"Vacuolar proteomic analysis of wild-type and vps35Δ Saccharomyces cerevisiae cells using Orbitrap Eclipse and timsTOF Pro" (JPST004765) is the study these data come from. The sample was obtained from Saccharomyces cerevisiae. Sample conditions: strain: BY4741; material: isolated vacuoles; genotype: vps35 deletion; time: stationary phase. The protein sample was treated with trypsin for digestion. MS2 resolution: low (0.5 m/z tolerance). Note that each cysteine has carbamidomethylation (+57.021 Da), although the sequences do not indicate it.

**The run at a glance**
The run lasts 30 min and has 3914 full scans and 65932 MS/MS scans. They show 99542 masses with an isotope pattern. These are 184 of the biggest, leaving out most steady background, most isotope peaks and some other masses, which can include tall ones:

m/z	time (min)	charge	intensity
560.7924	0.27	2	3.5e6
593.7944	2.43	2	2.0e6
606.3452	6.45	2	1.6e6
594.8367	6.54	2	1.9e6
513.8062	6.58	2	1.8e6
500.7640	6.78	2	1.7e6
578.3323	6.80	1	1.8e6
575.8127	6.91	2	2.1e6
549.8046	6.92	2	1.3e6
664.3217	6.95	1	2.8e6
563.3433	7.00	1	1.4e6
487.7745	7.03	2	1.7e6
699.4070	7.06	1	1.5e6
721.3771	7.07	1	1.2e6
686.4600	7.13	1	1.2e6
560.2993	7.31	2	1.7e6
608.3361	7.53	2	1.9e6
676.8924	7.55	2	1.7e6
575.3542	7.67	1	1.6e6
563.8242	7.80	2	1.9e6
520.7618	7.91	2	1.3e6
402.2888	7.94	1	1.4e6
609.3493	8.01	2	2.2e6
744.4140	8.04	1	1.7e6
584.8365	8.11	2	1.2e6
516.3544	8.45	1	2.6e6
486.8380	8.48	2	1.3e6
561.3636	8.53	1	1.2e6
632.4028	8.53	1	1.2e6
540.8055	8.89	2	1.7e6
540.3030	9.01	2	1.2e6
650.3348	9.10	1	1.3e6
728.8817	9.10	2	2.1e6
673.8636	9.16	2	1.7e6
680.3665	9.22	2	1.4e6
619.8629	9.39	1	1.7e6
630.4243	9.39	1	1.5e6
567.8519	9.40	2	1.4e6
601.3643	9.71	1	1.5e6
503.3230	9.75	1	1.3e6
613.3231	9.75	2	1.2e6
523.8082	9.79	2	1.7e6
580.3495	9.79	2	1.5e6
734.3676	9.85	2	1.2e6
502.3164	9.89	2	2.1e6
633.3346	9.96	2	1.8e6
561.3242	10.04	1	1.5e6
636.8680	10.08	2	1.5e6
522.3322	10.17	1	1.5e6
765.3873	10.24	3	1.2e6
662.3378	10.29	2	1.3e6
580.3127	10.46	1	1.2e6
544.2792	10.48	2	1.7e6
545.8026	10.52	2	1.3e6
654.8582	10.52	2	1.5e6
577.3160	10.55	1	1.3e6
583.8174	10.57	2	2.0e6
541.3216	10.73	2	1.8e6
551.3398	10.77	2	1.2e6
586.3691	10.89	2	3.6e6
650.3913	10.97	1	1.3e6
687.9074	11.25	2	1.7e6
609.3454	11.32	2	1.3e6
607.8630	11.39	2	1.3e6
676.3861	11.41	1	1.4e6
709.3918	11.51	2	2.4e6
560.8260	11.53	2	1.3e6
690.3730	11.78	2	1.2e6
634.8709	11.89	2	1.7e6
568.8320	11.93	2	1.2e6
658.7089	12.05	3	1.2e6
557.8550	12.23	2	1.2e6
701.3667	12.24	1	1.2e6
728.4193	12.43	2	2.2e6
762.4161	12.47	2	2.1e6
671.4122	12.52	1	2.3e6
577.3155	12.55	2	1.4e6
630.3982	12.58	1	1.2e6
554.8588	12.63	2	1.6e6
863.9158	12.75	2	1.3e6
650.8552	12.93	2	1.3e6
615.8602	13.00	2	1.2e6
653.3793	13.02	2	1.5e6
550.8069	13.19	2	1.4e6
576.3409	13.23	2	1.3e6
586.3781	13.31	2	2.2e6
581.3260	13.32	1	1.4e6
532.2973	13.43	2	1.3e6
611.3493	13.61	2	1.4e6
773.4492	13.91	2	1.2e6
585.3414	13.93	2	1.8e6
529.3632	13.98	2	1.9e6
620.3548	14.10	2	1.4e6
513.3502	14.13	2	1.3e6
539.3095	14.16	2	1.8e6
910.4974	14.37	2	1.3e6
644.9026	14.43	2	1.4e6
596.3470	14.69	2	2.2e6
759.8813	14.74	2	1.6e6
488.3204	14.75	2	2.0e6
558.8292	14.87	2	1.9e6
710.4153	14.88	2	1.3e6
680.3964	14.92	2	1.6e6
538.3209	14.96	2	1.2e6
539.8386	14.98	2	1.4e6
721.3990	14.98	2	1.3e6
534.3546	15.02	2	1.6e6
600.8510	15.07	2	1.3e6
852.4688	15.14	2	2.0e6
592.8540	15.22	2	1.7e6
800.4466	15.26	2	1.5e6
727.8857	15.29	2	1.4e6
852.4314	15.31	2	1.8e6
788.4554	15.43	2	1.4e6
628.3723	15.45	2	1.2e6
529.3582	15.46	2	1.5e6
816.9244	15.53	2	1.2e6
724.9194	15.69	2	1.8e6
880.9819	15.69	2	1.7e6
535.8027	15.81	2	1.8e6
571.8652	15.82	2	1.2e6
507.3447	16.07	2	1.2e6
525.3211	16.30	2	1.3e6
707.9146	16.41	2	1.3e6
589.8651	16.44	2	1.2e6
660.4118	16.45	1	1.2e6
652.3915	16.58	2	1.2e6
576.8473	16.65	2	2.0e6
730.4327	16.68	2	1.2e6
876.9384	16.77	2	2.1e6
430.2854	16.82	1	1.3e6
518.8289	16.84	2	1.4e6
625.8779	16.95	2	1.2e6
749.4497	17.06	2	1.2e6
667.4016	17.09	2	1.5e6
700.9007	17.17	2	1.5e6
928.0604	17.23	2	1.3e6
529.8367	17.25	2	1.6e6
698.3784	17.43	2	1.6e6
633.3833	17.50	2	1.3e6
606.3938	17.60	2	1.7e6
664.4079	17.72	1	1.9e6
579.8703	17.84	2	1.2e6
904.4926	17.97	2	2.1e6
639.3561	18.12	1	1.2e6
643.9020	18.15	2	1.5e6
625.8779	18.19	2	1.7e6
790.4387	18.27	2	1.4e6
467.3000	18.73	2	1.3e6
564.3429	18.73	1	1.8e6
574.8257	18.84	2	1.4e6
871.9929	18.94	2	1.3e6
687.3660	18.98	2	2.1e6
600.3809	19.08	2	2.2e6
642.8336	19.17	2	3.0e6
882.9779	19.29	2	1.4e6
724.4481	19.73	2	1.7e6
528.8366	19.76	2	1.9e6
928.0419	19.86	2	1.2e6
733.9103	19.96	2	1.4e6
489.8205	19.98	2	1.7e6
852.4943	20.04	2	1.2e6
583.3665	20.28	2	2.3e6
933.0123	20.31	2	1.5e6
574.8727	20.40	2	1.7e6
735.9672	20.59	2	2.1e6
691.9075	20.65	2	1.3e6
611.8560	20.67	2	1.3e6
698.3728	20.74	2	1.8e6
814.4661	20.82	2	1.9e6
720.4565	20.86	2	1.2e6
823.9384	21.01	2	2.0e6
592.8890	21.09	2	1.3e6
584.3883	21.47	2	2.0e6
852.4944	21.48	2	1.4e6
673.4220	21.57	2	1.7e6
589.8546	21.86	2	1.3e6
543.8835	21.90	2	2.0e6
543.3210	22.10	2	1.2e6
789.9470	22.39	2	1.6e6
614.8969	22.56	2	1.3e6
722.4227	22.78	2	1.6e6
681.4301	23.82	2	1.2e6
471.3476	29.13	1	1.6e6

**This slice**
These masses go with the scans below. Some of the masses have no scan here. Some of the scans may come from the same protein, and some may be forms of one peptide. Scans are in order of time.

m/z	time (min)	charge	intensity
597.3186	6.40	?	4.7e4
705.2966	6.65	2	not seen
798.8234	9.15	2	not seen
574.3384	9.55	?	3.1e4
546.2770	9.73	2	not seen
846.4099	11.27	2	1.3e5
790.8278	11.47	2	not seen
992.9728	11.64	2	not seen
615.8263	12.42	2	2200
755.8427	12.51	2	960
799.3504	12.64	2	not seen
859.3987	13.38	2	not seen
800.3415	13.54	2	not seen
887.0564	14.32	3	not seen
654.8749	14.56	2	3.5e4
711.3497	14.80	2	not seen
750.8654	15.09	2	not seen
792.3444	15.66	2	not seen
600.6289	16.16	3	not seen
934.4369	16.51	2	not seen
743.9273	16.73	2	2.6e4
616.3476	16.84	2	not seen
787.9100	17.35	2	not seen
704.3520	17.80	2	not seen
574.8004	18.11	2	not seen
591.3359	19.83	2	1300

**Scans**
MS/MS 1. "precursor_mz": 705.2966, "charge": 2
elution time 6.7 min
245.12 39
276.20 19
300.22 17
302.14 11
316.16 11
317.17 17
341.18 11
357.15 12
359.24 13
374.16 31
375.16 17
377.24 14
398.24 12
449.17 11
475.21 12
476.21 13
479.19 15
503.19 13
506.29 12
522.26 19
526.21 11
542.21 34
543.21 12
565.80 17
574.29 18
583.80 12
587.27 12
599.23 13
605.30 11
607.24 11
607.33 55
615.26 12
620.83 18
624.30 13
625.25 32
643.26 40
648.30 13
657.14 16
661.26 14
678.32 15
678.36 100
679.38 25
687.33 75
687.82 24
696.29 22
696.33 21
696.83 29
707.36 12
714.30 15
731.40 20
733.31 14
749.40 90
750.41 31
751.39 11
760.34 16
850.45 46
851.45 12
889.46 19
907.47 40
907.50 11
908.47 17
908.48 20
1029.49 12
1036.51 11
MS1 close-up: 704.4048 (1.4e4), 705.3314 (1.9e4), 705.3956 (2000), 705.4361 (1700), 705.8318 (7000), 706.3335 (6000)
Annotation: 245.12 = b2, 276.20 = y2, 359.24 = y3-H2O, 374.16 = b3, 377.24 = y3, 475.21 = a4, 503.19 = b4, 506.29 = y4, 542.21 = b5-H2O, 543.21 = b5-H2O isotope, 607.33 = y5, 643.26 = b6-H2O, 661.26 = b6, 678.36 = y6, 679.38 = y6 isotope, 696.29 = p-H2O(2+), 714.30 = b7-H2O, 731.40 = y7-H2O, 749.40 = y7, 750.41 = y7 isotope, 850.45 = y8, 851.45 = y8 isotope, 889.46 = y9-H2O, 907.47 = y9, 1036.51 = y10
Sequence: EDEEGTAATETEK
Certainty: high, 99%
Other contenders: -
From: Protein CAJ1 (CAJ1, P39101)

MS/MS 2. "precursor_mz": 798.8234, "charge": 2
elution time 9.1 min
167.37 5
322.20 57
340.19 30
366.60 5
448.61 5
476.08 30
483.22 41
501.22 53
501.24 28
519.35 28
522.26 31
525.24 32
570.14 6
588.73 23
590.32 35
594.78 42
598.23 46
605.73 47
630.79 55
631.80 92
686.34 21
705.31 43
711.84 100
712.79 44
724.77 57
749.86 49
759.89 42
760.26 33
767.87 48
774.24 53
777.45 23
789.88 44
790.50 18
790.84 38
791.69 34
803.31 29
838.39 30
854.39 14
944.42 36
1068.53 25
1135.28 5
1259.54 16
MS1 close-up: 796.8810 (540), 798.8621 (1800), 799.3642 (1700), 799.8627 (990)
Annotation: 322.20 = y2, 483.22 = b4-H2O, 501.22 = b4, 522.26 = y4, 598.23 = b5-NH3, 711.84 = y11(2+), 789.88 = p-H2O(2+), 854.39 = y7, 1259.54 = y10
Sequence: SSYYNQNMSAEM[+15.9949]R
Certainty: high, 98%
Other contenders: -
From: Triacylglycerol lipase 5 (TGL5, Q12043)

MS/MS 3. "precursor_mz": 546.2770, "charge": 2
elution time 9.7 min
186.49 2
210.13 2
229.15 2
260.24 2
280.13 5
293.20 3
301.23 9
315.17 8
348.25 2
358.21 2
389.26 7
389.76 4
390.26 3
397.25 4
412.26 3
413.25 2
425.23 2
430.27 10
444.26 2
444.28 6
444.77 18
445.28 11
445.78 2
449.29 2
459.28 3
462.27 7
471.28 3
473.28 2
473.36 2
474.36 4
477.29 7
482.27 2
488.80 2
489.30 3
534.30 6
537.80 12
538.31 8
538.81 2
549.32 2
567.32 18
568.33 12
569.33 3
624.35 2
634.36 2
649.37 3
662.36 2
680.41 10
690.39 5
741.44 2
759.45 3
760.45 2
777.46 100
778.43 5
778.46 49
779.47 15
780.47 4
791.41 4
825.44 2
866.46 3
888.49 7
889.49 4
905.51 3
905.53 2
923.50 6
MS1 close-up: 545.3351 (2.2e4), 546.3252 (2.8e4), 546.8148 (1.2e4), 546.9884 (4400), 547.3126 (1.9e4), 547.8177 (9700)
Annotation: 301.23 = y3, 315.17 = b3, 430.27 = y4, 549.32 = y5-H2O, 567.32 = y5, 634.36 = a6, 680.41 = y6, 759.45 = y7-H2O, 777.46 = y7, 778.43 = y7 isotope, 791.41 = b7, 888.49 = y8-NH3, 889.49 = y8-NH3 isotope, 905.51 = y8
Sequence: DAQPLHEGPK
Certainty: high, 99%
Other contenders: -
From: Vacuolar basic amino acid transporter 4 (VBA4, Q04602)

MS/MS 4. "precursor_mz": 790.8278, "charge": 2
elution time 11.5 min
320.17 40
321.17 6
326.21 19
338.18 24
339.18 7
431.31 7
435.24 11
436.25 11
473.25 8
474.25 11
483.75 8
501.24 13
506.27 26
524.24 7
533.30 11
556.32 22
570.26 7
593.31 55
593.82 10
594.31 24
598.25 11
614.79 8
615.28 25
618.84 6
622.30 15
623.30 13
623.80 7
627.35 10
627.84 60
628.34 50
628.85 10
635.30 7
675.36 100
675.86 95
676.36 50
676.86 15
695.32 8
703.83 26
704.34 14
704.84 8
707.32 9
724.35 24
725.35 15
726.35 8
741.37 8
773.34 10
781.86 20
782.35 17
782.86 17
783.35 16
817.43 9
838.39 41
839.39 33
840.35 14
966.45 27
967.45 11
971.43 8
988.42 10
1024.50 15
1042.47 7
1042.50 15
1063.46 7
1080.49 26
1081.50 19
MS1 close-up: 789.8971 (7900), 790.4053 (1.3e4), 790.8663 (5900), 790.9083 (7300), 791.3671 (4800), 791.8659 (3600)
Against scan 2, the neutral mass is about 15.99 Da lighter. Recurring here: scan 2's b4. Moved by the same mass, divided by the ion's charge: scan 2's y4 to 506.27, y7 to 838.39, y11(2+) to 703.83.
Annotation: 320.17 = b3-H2O, 338.18 = b3, 435.24 = y3, 473.25 = a4, 483.75 = y8(2+), 501.24 = b4, 506.27 = y4, 593.31 = y5, 598.25 = b5-NH3, 615.28 = b5, 622.30 = y10(2+), 703.83 = y11(2+), 707.32 = y6-NH3, 724.35 = y6, 781.86 = p-H2O(2+), 838.39 = y7, 966.45 = y8, 967.45 = y8 isotope, 971.43 = b8-NH3, 988.42 = b8, 1063.46 = y9-NH3, 1080.49 = y9, 1081.50 = y9 isotope
Sequence: SSYYNQNMSAEMR
Certainty: high, 99%
Other contenders: -
From: Triacylglycerol lipase 5 (TGL5, Q12043)

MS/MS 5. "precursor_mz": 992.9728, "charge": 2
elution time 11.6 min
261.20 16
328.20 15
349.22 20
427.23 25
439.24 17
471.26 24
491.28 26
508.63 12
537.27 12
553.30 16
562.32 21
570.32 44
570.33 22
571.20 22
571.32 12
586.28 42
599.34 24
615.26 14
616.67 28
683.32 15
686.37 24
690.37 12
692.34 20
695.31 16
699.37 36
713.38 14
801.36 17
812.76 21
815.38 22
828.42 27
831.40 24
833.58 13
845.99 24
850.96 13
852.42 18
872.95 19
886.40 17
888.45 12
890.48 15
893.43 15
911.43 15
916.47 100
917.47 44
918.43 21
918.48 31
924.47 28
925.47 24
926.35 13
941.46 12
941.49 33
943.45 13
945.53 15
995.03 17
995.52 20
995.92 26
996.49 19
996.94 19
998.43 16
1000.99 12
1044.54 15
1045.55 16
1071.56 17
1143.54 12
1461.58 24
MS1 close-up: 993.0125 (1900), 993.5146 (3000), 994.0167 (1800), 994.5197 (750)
Annotation: 261.20 = y2, 471.26 = b4, 491.28 = y4, 553.30 = b5-NH3, 562.32 = y5, 570.32 = b5, 690.37 = y6, 699.37 = b6, 801.36 = y7-H2O, 828.42 = b7, 916.47 = y8, 917.47 = y8 isotope, 924.47 = b8-NH3, 941.49 = b8, 1044.54 = y9
Sequence: LENNVEEIQPEQAETNK
Certainty: high, 99%
Other contenders: -
From: Histone acetyltransferase GCN5 (GCN5, Q03330)

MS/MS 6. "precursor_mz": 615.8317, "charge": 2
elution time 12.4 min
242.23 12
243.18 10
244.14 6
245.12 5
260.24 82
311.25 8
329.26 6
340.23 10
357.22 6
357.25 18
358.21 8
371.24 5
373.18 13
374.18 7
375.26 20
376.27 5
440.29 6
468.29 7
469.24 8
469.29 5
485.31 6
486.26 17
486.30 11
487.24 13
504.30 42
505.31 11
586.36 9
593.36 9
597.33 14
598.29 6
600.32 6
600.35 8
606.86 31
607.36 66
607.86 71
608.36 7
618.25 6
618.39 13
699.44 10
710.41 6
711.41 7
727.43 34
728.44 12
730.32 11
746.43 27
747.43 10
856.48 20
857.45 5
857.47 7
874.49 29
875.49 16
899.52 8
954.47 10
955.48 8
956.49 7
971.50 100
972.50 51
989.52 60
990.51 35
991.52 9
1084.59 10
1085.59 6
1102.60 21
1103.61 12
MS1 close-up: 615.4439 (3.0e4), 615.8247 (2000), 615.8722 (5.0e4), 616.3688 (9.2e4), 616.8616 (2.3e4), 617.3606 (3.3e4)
Annotation: 242.23 = b2, 260.24 = y2, 329.26 = a3, 340.23 = b3-NH3, 357.25 = b3, 375.26 = y3, 376.27 = y3 isotope, 468.29 = b4-NH3, 485.31 = b4, 504.30 = y4, 505.31 = y4 isotope, 586.36 = a5, 597.33 = b5-NH3, 598.29 = b5-NH3 isotope, 600.35 = y5-NH3, 606.86 = p-H2O(2+), 699.44 = a6, 710.41 = b6-NH3, 727.43 = b6, 746.43 = y6, 747.43 = y6 isotope, 856.48 = b7, 874.49 = y7, 875.49 = y7 isotope, 954.47 = b8-NH3, 955.48 = b8-NH3 isotope, 971.50 = b8, 972.50 = b8 isotope, 989.52 = y8, 990.51 = y8 isotope, 1084.59 = b9, 1102.60 = y9, 1103.61 = y9 isotope
Sequence: KLDQEIEDLK
Certainty: high, 99%
Other contenders: -
From: Protein CAJ1 (CAJ1, P39101)

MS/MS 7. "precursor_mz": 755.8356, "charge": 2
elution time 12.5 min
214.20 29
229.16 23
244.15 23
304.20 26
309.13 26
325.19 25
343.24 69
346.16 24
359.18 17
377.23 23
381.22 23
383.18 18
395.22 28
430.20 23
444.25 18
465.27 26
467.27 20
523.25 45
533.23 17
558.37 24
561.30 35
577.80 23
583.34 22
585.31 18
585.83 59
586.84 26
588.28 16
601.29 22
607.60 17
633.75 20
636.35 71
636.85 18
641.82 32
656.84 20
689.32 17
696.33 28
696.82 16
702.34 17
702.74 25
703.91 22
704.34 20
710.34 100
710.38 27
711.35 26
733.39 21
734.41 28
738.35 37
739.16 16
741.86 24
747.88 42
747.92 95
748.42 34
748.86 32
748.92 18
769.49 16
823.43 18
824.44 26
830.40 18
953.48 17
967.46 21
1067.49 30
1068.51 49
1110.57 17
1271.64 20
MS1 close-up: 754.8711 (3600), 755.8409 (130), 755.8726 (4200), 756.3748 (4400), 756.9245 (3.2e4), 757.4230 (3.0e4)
Annotation: 229.16 = b2, 304.20 = y2, 325.19 = b3-H2O, 343.24 = b3, 444.25 = b4, 467.27 = y3, 641.82 = y10(2+), 710.34 = y5, 823.43 = y6, 1067.49 = y8
Sequence: EVNTDELDQYER
Certainty: high, 98%
Other contenders: -
From: Protein CAJ1 (CAJ1, P39101)

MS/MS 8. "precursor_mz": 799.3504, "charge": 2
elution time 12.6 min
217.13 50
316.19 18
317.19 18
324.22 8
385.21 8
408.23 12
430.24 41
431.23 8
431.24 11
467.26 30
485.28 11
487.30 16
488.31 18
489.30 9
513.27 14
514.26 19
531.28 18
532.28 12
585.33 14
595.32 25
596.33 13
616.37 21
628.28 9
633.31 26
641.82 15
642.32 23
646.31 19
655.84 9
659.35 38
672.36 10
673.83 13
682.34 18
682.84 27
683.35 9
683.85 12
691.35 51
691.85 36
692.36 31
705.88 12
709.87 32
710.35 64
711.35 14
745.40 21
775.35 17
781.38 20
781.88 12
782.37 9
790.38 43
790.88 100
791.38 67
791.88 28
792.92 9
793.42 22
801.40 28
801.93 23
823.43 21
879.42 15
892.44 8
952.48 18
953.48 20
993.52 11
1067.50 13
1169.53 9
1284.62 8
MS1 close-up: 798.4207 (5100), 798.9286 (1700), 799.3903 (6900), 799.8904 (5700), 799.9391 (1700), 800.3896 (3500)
Against scan 7, the neutral mass is about 87.03 Da heavier. The peaks in common include scan 7's y3, y5, y6, y8 and y10(2+). Moved by the same mass: that scan's b2 to 316.19 (b3 here), b3 to 430.24 (b4 here), b4 to 531.28 (b5 here).
Annotation: 217.13 = b2, 316.19 = b3, 430.24 = b4, 431.23 = b4 isotope, 467.26 = y3, 513.27 = b5-H2O, 514.26 = b5-NH3, 531.28 = b5, 595.32 = y4, 596.33 = y4 isotope, 628.28 = b6-H2O, 641.82 = y10(2+), 646.31 = b6, 691.35 = y11(2+), 710.35 = y5, 711.35 = y5 isotope, 775.35 = b7, 790.38 = p-H2O(2+), 823.43 = y6, 952.48 = y7, 1067.50 = y8
Sequence: SEVNTDELDQYER
Certainty: high, 99%
Other contenders: -
From: Protein CAJ1 (CAJ1, P39101)

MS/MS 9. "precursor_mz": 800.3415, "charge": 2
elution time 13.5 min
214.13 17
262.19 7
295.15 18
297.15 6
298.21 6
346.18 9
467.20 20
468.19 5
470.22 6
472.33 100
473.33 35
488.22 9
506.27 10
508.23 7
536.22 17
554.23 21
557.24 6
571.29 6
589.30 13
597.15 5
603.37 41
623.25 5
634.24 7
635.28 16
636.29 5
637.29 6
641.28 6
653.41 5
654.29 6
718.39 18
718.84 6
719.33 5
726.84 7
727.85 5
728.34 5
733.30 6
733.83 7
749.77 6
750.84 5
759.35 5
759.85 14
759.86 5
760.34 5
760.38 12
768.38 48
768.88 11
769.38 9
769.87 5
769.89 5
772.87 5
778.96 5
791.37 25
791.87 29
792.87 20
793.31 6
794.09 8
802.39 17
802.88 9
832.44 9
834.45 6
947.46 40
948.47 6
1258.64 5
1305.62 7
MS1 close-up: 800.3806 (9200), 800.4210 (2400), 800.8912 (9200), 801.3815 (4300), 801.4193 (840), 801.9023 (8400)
Annotation: 262.19 = y2, 295.15 = b2, 467.20 = b4, 468.19 = b4 isotope, 472.33 = y4, 473.33 = y4 isotope, 536.22 = b5-H2O, 554.23 = b5, 603.37 = y5, 635.28 = b6-H2O, 718.39 = y6, 726.84 = y13(2+), 768.38 = b7, 791.37 = p-H2O(2+), 832.44 = y7, 947.46 = y8, 948.47 = y8 isotope, 1305.62 = y12
Sequence: FM[+15.9949]DGSVDNDMPISR
Certainty: high, 99%
Other contenders: -
From: Triacylglycerol lipase 5 (TGL5, Q12043)

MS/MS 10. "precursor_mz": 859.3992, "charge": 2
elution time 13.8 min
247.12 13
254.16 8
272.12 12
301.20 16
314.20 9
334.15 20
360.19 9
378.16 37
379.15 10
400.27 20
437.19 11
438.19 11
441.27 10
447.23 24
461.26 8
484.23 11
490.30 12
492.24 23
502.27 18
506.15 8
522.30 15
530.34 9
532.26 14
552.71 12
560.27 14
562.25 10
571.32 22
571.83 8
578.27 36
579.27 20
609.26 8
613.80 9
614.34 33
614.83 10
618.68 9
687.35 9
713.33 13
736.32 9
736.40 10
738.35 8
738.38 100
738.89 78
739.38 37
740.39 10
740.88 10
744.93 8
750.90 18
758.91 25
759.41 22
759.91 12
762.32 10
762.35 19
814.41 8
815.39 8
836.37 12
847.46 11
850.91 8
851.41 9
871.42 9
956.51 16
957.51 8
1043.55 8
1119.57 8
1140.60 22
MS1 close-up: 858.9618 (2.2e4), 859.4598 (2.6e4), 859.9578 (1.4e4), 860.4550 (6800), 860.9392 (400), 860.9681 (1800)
Annotation: 247.12 = b2, 360.19 = b3-H2O, 378.16 = b3, 379.15 = b3 isotope, 400.27 = y3, 522.30 = y10(2+), 560.27 = b5-H2O, 578.27 = b5, 614.34 = y12(2+), 736.40 = y14(2+), 762.35 = b7, 956.51 = y9, 957.51 = y9 isotope, 1140.60 = y11
Sequence: MDMLSPSPSPSTSPQR
Certainty: high, 99%
Other contenders: -
From: Triacylglycerol lipase 5 (TGL5, Q12043)

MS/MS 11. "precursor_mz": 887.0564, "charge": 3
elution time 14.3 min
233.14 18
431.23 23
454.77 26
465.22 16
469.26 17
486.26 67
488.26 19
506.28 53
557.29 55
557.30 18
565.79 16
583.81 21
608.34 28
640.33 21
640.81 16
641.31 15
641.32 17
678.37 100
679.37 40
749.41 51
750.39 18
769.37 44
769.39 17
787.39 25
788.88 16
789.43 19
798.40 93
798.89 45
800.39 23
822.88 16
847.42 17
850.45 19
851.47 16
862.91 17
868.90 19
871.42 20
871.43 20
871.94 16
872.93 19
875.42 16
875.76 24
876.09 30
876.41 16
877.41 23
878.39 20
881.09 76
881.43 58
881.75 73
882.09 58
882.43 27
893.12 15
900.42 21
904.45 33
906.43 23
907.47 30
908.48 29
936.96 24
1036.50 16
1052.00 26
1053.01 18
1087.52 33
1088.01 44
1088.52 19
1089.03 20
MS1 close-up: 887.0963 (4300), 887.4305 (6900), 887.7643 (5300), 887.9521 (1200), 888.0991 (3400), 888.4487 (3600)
Against scan 1, the neutral mass is about 1249.57 Da heavier. The peaks in common include scan 1's y4, y6, y7, y8, y9 and y10.
Annotation: 469.26 = b4-NH3, 486.26 = b4, 488.26 = y4-H2O, 506.28 = y4, 557.29 = b5, 640.33 = b6-H2O, 640.81 = y12(2+), 678.37 = y6, 679.37 = y6 isotope, 749.41 = y7, 750.39 = y7 isotope, 769.37 = y14(2+) or b7-H2O, 787.39 = b7, 850.45 = y8, 871.42 = y16(2+), 881.09 = p-H2O(3+), 900.42 = b8-H2O, 907.47 = y9, 936.96 = y17(2+), 1036.50 = y10, 1052.00 = y19(2+), 1087.52 = y20(2+)
Sequence: ELNEATEMFGKEDEEGTAATETEK
Certainty: high, 99%
Other contenders: -
From: Protein CAJ1 (CAJ1, P39101)

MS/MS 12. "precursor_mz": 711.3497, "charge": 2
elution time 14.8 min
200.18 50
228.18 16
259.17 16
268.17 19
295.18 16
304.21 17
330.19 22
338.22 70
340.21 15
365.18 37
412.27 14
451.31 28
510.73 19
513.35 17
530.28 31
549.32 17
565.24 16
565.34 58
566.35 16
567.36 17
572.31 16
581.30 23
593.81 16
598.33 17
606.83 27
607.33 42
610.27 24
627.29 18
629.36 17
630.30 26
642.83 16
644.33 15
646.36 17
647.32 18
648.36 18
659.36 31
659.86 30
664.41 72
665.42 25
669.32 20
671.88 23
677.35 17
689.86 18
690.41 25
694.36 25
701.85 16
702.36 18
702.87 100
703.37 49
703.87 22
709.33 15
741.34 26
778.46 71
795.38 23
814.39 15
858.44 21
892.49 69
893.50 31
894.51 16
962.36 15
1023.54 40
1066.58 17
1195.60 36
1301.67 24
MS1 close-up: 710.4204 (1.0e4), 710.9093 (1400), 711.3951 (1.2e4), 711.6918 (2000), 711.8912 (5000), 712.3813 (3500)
Annotation: 200.18 = a2, 228.18 = b2, 268.17 = b3-NH3, 338.22 = y2, 451.31 = y3, 530.28 = b5, 565.34 = y4, 566.35 = y4 isotope, 627.29 = b6-NH3, 644.33 = b6, 646.36 = y5-H2O, 664.41 = y5, 665.42 = y5 isotope, 702.36 = p-H2O(2+), 741.34 = b7-NH3, 778.46 = y6, 892.49 = y7, 893.50 = y7 isotope, 1023.54 = y8, 1066.58 = b10-H2O
Sequence: NLGNMNNVNLYR
Certainty: high, 99%
Other contenders: -
From: Triacylglycerol lipase 5 (TGL5, Q12043)

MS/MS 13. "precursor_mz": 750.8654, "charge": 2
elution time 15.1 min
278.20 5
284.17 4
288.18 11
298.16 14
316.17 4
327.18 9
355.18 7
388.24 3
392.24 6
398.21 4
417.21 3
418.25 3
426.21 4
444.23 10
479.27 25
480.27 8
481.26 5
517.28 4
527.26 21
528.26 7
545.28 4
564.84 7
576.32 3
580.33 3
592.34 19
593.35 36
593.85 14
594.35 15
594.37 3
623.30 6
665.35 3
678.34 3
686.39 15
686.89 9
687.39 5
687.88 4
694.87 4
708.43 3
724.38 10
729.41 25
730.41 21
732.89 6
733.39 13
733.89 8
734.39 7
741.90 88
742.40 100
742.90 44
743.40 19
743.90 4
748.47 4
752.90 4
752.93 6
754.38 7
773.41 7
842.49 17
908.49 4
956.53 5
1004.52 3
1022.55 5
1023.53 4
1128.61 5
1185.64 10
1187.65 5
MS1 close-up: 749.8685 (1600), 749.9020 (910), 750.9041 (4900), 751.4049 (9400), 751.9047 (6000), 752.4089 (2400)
Annotation: 278.20 = y2, 288.18 = a2, 298.16 = b2-H2O, 316.17 = b2, 355.18 = b3-H2O, 392.24 = y3, 426.21 = b4-H2O, 444.23 = b4, 479.27 = y4, 480.27 = y4 isotope, 517.28 = a5, 527.26 = b5-H2O, 545.28 = b5, 564.84 = y10(2+), 592.34 = y5, 593.35 = y11(2+), 686.39 = y12(2+), 729.41 = y6, 741.90 = p-H2O(2+), 754.38 = b7-H2O, 842.49 = y7, 956.53 = y8, 1004.52 = b9-H2O, 1022.55 = b9, 1023.53 = b9 isotope, 1128.61 = y10, 1185.64 = y11
Sequence: EWGATNLHLSNMK
Certainty: high, 99%
Other contenders: -
From: Triacylglycerol lipase 5 (TGL5, Q12043)

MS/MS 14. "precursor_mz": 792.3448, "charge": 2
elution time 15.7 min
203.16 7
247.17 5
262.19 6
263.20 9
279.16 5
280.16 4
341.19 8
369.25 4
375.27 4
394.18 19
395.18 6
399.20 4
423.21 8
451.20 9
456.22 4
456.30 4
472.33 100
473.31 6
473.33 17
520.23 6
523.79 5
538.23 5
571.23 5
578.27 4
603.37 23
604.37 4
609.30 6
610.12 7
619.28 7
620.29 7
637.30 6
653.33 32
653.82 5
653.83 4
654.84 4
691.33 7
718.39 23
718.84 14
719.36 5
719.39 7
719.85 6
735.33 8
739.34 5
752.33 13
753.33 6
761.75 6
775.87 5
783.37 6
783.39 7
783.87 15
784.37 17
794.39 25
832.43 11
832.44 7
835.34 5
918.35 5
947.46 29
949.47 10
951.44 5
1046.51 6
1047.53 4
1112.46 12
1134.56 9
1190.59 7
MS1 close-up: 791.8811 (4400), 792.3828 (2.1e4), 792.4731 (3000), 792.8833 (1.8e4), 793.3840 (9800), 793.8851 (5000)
Relative to scan 9, the neutral mass is about 15.99 Da lighter. Shared peaks include that scan's y2, y4, y5, y6, y7 and y8. Shifted by that mass, divided by the ion's charge: that scan's b2 to 279.16, b4 to 451.20, b5 to 538.23, b7 to 752.33, y13(2+) to 718.84.
Annotation: 262.19 = y2, 279.16 = b2, 375.27 = y3, 394.18 = b3, 395.18 = b3 isotope, 423.21 = a4, 451.20 = b4, 472.33 = y4, 473.31 = y4 isotope, 520.23 = b5-H2O, 523.79 = y9(2+), 538.23 = b5, 603.37 = y5, 604.37 = y5 isotope, 609.30 = a6, 619.28 = b6-H2O, 637.30 = b6, 653.33 = y12(2+), 718.39 = y6, 718.84 = y13(2+), 735.33 = b7-NH3, 752.33 = b7, 753.33 = b7 isotope, 783.39 = p-H2O(2+), 832.43 = y7, 947.46 = y8, 1046.51 = y9, 1047.53 = y9 isotope, 1112.46 = b10, 1190.59 = y11
Sequence: FMDGSVDNDMPISR
Certainty: high, 99%
Other contenders: -
From: Triacylglycerol lipase 5 (TGL5, Q12043)

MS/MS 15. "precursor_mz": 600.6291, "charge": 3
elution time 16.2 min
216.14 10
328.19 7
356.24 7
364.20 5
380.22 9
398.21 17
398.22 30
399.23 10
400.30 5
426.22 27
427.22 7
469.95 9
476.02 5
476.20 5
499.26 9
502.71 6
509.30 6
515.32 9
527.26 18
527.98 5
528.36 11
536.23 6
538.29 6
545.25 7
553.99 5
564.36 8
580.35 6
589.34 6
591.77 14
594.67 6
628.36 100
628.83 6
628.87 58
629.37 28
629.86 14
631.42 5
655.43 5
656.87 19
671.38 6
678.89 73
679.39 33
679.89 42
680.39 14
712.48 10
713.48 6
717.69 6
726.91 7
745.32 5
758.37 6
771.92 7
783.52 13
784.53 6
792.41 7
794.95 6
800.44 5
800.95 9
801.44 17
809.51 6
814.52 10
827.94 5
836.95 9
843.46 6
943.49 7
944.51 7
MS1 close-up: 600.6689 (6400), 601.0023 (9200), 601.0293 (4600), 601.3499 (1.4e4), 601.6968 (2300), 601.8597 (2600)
Annotation: 426.22 = b4-H2O, 427.22 = b4-H2O isotope, 515.32 = y9(2+) or y13(3+), 527.26 = b5-H2O, 545.25 = b5, 628.36 = y11(2+), 678.89 = y12(2+), 712.48 = y6, 713.48 = y6 isotope, 771.92 = y13(2+), 783.52 = y7, 784.53 = y7 isotope, 800.44 = y14(2+)
Sequence: EAGWTPEMDALAQRPK
Certainty: high, 99%
Other contenders: -
From: Histone acetyltransferase GCN5 (GCN5, Q03330)

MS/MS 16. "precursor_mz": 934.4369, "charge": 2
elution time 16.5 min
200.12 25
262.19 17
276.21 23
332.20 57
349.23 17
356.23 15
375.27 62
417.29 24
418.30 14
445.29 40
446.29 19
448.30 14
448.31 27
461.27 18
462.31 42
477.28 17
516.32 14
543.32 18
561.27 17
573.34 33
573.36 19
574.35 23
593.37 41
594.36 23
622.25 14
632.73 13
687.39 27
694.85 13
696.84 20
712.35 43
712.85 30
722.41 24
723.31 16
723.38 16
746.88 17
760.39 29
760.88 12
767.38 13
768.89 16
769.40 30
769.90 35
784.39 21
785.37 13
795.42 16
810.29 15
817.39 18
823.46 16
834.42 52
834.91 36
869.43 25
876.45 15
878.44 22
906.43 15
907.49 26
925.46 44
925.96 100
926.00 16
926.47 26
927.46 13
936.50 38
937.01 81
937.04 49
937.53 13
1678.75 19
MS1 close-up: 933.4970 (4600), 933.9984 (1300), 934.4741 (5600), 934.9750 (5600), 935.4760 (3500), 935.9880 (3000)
Annotation: 262.19 = y2, 332.20 = b3, 375.27 = y3, 417.29 = a4, 445.29 = b4, 446.29 = y4, 573.34 = b5, 593.37 = y5, 687.39 = b6, 712.35 = y12(2+), 722.41 = y6, 768.89 = y13(2+), 784.39 = b7-NH3, 785.37 = b7-NH3 isotope, 834.42 = y14(2+), 907.49 = y8, 925.46 = p-H2O(2+)
Sequence: ISMIQNNCGQEFALDK
Certainty: high, 99%
Other contenders: -
From: Triacylglycerol lipase 5 (TGL5, Q12043)

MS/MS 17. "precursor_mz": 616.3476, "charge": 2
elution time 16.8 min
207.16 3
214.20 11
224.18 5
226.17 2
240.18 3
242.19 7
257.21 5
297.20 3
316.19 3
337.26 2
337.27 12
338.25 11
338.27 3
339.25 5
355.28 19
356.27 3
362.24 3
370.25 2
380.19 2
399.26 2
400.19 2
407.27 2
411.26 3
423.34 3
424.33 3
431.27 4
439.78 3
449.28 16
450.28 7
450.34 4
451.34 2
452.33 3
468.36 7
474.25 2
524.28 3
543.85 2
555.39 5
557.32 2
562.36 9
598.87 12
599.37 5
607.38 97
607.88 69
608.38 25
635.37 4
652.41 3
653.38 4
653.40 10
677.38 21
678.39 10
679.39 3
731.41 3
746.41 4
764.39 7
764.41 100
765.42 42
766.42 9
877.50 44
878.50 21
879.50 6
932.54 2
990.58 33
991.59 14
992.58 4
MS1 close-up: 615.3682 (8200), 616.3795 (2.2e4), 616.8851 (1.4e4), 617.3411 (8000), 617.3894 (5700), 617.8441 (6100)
Annotation: 214.20 = a2, 224.18 = b2-H2O, 242.19 = b2, 257.21 = y2-H2O, 337.27 = b3-H2O, 355.28 = b3, 356.27 = b3 isotope, 362.24 = y3, 431.27 = y4-H2O, 449.28 = y4, 468.36 = b4, 555.39 = b5, 562.36 = y5, 607.38 = p-H2O(2+), 652.41 = b6-H2O, 653.40 = b6-NH3, 677.38 = y6, 678.39 = y6 isotope, 746.41 = y7-H2O, 764.41 = y7, 765.42 = y7 isotope, 877.50 = y8, 878.50 = y8 isotope, 990.58 = y9, 991.59 = y9 isotope
Sequence: QLLISDLSSQK
Certainty: high, 99%
Other contenders: -
From: Triacylglycerol lipase 5 (TGL5, Q12043)

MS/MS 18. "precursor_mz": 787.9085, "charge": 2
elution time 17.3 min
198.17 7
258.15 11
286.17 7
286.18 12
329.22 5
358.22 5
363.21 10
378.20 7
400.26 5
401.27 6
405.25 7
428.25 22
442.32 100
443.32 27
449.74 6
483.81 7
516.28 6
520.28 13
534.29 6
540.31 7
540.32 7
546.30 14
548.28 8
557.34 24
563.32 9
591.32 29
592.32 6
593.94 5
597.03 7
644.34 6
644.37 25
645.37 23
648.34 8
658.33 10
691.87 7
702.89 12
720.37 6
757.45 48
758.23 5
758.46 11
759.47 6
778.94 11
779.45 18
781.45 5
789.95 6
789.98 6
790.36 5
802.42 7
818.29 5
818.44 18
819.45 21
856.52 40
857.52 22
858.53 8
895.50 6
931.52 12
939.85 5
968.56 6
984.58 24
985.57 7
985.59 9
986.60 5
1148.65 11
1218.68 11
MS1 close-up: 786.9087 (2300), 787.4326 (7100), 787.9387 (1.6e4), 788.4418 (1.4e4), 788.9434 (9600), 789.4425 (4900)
Annotation: 329.22 = a4, 400.26 = a5, 428.25 = b5, 442.32 = y4, 443.32 = y4 isotope, 540.32 = y5-NH3, 557.34 = y5, 563.32 = a6, 591.32 = b6, 592.32 = b6 isotope, 644.37 = y6, 702.89 = y13(2+), 757.45 = y7, 778.94 = p-H2O(2+), 818.44 = b8, 856.52 = y8, 857.52 = y8 isotope, 931.52 = b9, 984.58 = y9, 985.57 = y9 isotope, 1218.68 = y11
Sequence: AVGEAYQVLSDPGLR
Certainty: high, 99%
Other contenders: -
From: Protein CAJ1 (CAJ1, P39101)

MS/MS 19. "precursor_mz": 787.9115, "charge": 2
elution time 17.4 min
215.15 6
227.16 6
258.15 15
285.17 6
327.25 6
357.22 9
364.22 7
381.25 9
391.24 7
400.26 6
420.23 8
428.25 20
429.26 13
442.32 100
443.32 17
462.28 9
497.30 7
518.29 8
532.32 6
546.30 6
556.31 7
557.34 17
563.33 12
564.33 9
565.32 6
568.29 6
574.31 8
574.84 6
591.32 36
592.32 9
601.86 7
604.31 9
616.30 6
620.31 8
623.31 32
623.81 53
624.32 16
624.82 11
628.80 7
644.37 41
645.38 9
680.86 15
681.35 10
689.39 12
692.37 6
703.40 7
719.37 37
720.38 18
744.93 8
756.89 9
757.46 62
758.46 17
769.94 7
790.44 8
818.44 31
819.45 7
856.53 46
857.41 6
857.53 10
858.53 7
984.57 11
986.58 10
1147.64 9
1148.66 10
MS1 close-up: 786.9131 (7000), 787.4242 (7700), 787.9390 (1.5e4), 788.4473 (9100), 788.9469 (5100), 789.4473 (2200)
The same precursor as scan 18 and at about the same time. The peaks in common include scan 18's b6, b8, y4, y5, y6, y7, y8 and y9.
Annotation: 327.25 = y3-H2O, 357.22 = b4, 400.26 = a5, 428.25 = b5, 442.32 = y4, 443.32 = y4 isotope, 557.34 = y5, 563.33 = a6, 591.32 = b6, 592.32 = b6 isotope, 644.37 = y6, 645.38 = y6 isotope, 719.37 = b7, 720.38 = b7 isotope, 757.46 = y7, 758.46 = y7 isotope, 790.44 = a8, 818.44 = b8, 819.45 = b8 isotope, 856.53 = y8, 857.41 = y8 isotope, 984.57 = y9, 1147.64 = y10
Sequence: AVGEAYQVLSDPGLR
Certainty: high, 99%
Other contenders: -
From: Protein CAJ1 (CAJ1, P39101)

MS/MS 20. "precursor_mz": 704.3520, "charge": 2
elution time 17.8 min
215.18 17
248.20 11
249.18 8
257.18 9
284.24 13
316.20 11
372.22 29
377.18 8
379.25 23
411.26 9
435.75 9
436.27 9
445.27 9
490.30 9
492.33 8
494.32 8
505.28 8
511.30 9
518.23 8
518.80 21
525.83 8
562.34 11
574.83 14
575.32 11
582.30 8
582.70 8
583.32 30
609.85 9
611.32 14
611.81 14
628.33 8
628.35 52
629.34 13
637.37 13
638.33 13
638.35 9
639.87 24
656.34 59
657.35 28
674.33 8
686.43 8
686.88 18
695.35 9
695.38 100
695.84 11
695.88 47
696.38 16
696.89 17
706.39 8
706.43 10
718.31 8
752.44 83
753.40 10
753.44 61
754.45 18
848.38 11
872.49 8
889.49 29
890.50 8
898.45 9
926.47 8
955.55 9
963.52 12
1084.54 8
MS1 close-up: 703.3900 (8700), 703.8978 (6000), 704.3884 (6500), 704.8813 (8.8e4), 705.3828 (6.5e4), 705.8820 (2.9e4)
Annotation: 215.18 = a2, 248.20 = y2, 372.22 = b3, 379.25 = y3, 445.27 = y7(2+), 492.33 = y4, 518.80 = y8(2+), 583.32 = y9(2+), 628.35 = a5, 637.37 = y5-H2O, 638.33 = b5-H2O or y5-NH3, 639.87 = y10(2+), 656.34 = b5, 657.35 = b5 isotope, 695.38 = p-H2O(2+), 752.44 = y6, 872.49 = y7-NH3, 889.49 = y7, 890.50 = y7 isotope, 898.45 = b7-H2O
Sequence: ELEFHPYLMTK
Certainty: high, 99%
Other contenders: -
From: Triacylglycerol lipase 5 (TGL5, Q12043)

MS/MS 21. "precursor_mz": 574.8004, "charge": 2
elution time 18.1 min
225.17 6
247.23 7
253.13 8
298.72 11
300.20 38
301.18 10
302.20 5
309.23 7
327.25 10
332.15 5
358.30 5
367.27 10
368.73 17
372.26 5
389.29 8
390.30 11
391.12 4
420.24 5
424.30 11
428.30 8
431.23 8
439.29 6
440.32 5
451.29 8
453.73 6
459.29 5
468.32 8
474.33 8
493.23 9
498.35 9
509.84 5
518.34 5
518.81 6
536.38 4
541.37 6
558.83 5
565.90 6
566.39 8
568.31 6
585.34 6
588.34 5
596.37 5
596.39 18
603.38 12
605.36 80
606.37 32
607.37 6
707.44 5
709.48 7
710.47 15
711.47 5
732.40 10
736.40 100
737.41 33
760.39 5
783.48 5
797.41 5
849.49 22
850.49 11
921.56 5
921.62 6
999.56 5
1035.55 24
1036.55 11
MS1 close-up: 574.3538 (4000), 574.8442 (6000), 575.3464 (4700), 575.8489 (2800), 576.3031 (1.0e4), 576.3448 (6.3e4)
Annotation: 300.20 = b3, 368.73 = y6(2+), 372.26 = y3-NH3, 389.29 = y3, 518.34 = y4, 565.90 = p-H2O(2+), 588.34 = y5-NH3, 603.38 = a6, 605.36 = y5, 606.37 = y5 isotope, 732.40 = a7, 736.40 = y6, 737.41 = y6 isotope, 760.39 = b7, 849.49 = y7, 850.49 = y7 isotope, 1035.55 = y9, 1036.55 = y9 isotope
Sequence: LGELMSELTR
Certainty: high, 99%
Other contenders: -
From: Glucose transport transcription regulator RGT1 (RGT1, P32862)

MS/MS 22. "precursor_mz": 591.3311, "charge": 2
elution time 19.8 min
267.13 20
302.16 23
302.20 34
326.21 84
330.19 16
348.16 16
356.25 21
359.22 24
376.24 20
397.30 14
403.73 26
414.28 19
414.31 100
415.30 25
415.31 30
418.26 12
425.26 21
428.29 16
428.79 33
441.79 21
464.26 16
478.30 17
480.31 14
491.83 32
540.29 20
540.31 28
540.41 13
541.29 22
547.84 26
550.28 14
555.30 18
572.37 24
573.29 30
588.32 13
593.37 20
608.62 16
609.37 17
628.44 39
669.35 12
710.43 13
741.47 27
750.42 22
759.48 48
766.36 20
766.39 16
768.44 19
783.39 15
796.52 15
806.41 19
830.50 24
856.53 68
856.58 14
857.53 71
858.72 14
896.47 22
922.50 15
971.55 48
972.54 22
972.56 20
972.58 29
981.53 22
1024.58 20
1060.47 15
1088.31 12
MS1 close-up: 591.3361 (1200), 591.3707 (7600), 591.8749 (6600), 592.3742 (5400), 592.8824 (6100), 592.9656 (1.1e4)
Annotation: 326.21 = b3, 397.30 = y4-NH3, 414.31 = y4, 415.30 = y4 isotope, 428.79 = y8(2+), 628.44 = y6, 741.47 = y7-H2O, 750.42 = b7-H2O, 759.48 = y7, 768.44 = b7, 856.53 = y8, 922.50 = b9, 971.55 = y9, 972.54 = y9 isotope
Sequence: PIDPMTIPGLK
Certainty: high, 99%
Other contenders: -
From: Histone acetyltransferase GCN5 (GCN5, Q03330)

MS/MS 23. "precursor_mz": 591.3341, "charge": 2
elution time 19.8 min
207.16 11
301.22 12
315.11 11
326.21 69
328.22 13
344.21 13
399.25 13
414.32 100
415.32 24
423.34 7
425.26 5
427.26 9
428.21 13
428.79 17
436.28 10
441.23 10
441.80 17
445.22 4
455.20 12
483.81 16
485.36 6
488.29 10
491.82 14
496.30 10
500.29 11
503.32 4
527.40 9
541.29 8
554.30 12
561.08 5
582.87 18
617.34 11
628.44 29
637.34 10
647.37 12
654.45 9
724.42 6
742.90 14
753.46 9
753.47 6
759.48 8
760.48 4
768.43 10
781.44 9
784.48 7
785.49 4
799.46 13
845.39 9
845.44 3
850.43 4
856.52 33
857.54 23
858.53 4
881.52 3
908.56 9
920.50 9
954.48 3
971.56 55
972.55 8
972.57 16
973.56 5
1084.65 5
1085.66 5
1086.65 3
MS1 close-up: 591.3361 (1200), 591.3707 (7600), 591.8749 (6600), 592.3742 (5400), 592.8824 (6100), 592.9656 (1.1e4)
Same precursor as scan 22 and at about the same time. The peaks in common include scan 22's b3, b7, y4, y6, y7, y8, y8(2+) and y9.
Annotation: 326.21 = b3, 414.32 = y4, 415.32 = y4 isotope, 423.34 = b4, 428.79 = y8(2+), 527.40 = y5, 554.30 = b5, 628.44 = y6, 637.34 = b6-H2O, 759.48 = y7, 760.48 = y7 isotope, 768.43 = b7, 856.52 = y8, 954.48 = y9-NH3, 971.56 = y9, 972.55 = y9 isotope, 1084.65 = y10
Sequence: PIDPMTIPGLK
Certainty: high, 99%
Other contenders: -
From: Histone acetyltransferase GCN5 (GCN5, Q03330)

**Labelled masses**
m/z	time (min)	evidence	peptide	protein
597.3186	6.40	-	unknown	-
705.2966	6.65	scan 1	EDEEGTAATETEK	CAJ1
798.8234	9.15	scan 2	SSYYNQNMSAEM[+15.9949]R	TGL5
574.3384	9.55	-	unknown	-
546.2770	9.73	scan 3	DAQPLHEGPK	VBA4
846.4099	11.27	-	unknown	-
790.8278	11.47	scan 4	SSYYNQNMSAEMR	TGL5
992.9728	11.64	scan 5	LENNVEEIQPEQAETNK	GCN5
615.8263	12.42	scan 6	KLDQEIEDLK	CAJ1
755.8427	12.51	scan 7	EVNTDELDQYER	CAJ1
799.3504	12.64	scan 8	SEVNTDELDQYER	CAJ1
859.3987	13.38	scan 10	MDMLSPSPSPSTSPQR	TGL5
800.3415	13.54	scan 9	FM[+15.9949]DGSVDNDMPISR	TGL5
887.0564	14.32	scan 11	ELNEATEMFGKEDEEGTAATETEK	CAJ1
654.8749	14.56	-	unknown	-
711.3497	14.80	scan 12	NLGNMNNVNLYR	TGL5
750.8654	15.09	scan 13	EWGATNLHLSNMK	TGL5
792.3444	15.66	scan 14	FMDGSVDNDMPISR	TGL5
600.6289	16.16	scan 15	EAGWTPEMDALAQRPK	GCN5
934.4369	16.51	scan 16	ISMIQNNCGQEFALDK	TGL5
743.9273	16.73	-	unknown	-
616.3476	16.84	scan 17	QLLISDLSSQK	TGL5
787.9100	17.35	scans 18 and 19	AVGEAYQVLSDPGLR	CAJ1
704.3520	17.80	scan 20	ELEFHPYLMTK	TGL5
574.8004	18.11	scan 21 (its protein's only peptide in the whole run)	LGELMSELTR	RGT1 (rests on one peptide)
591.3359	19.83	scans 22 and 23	PIDPMTIPGLK	GCN5

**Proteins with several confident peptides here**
- Scans 1, 6, 7, 8, 11, 18 and 19: 6 peptides of Protein CAJ1 (CAJ1, P39101). These scans cover residues 50-64, 109-132, 209-218 and 285-297 of its 391 residues.
- Scans 2, 4, 9, 10, 12, 13, 14, 16, 17 and 20: 8 peptides of Triacylglycerol lipase 5 (TGL5, Q12043). These scans cover residues 42-52, 121-132, 360-386, 452-462, 514-529, 614-629 and 674-686 of its 749 residues.
- Scans 5, 15, 22 and 23: 3 peptides of Histone acetyltransferase GCN5 (GCN5, Q03330). These scans cover residues 26-42 and 302-328 of its 439 residues.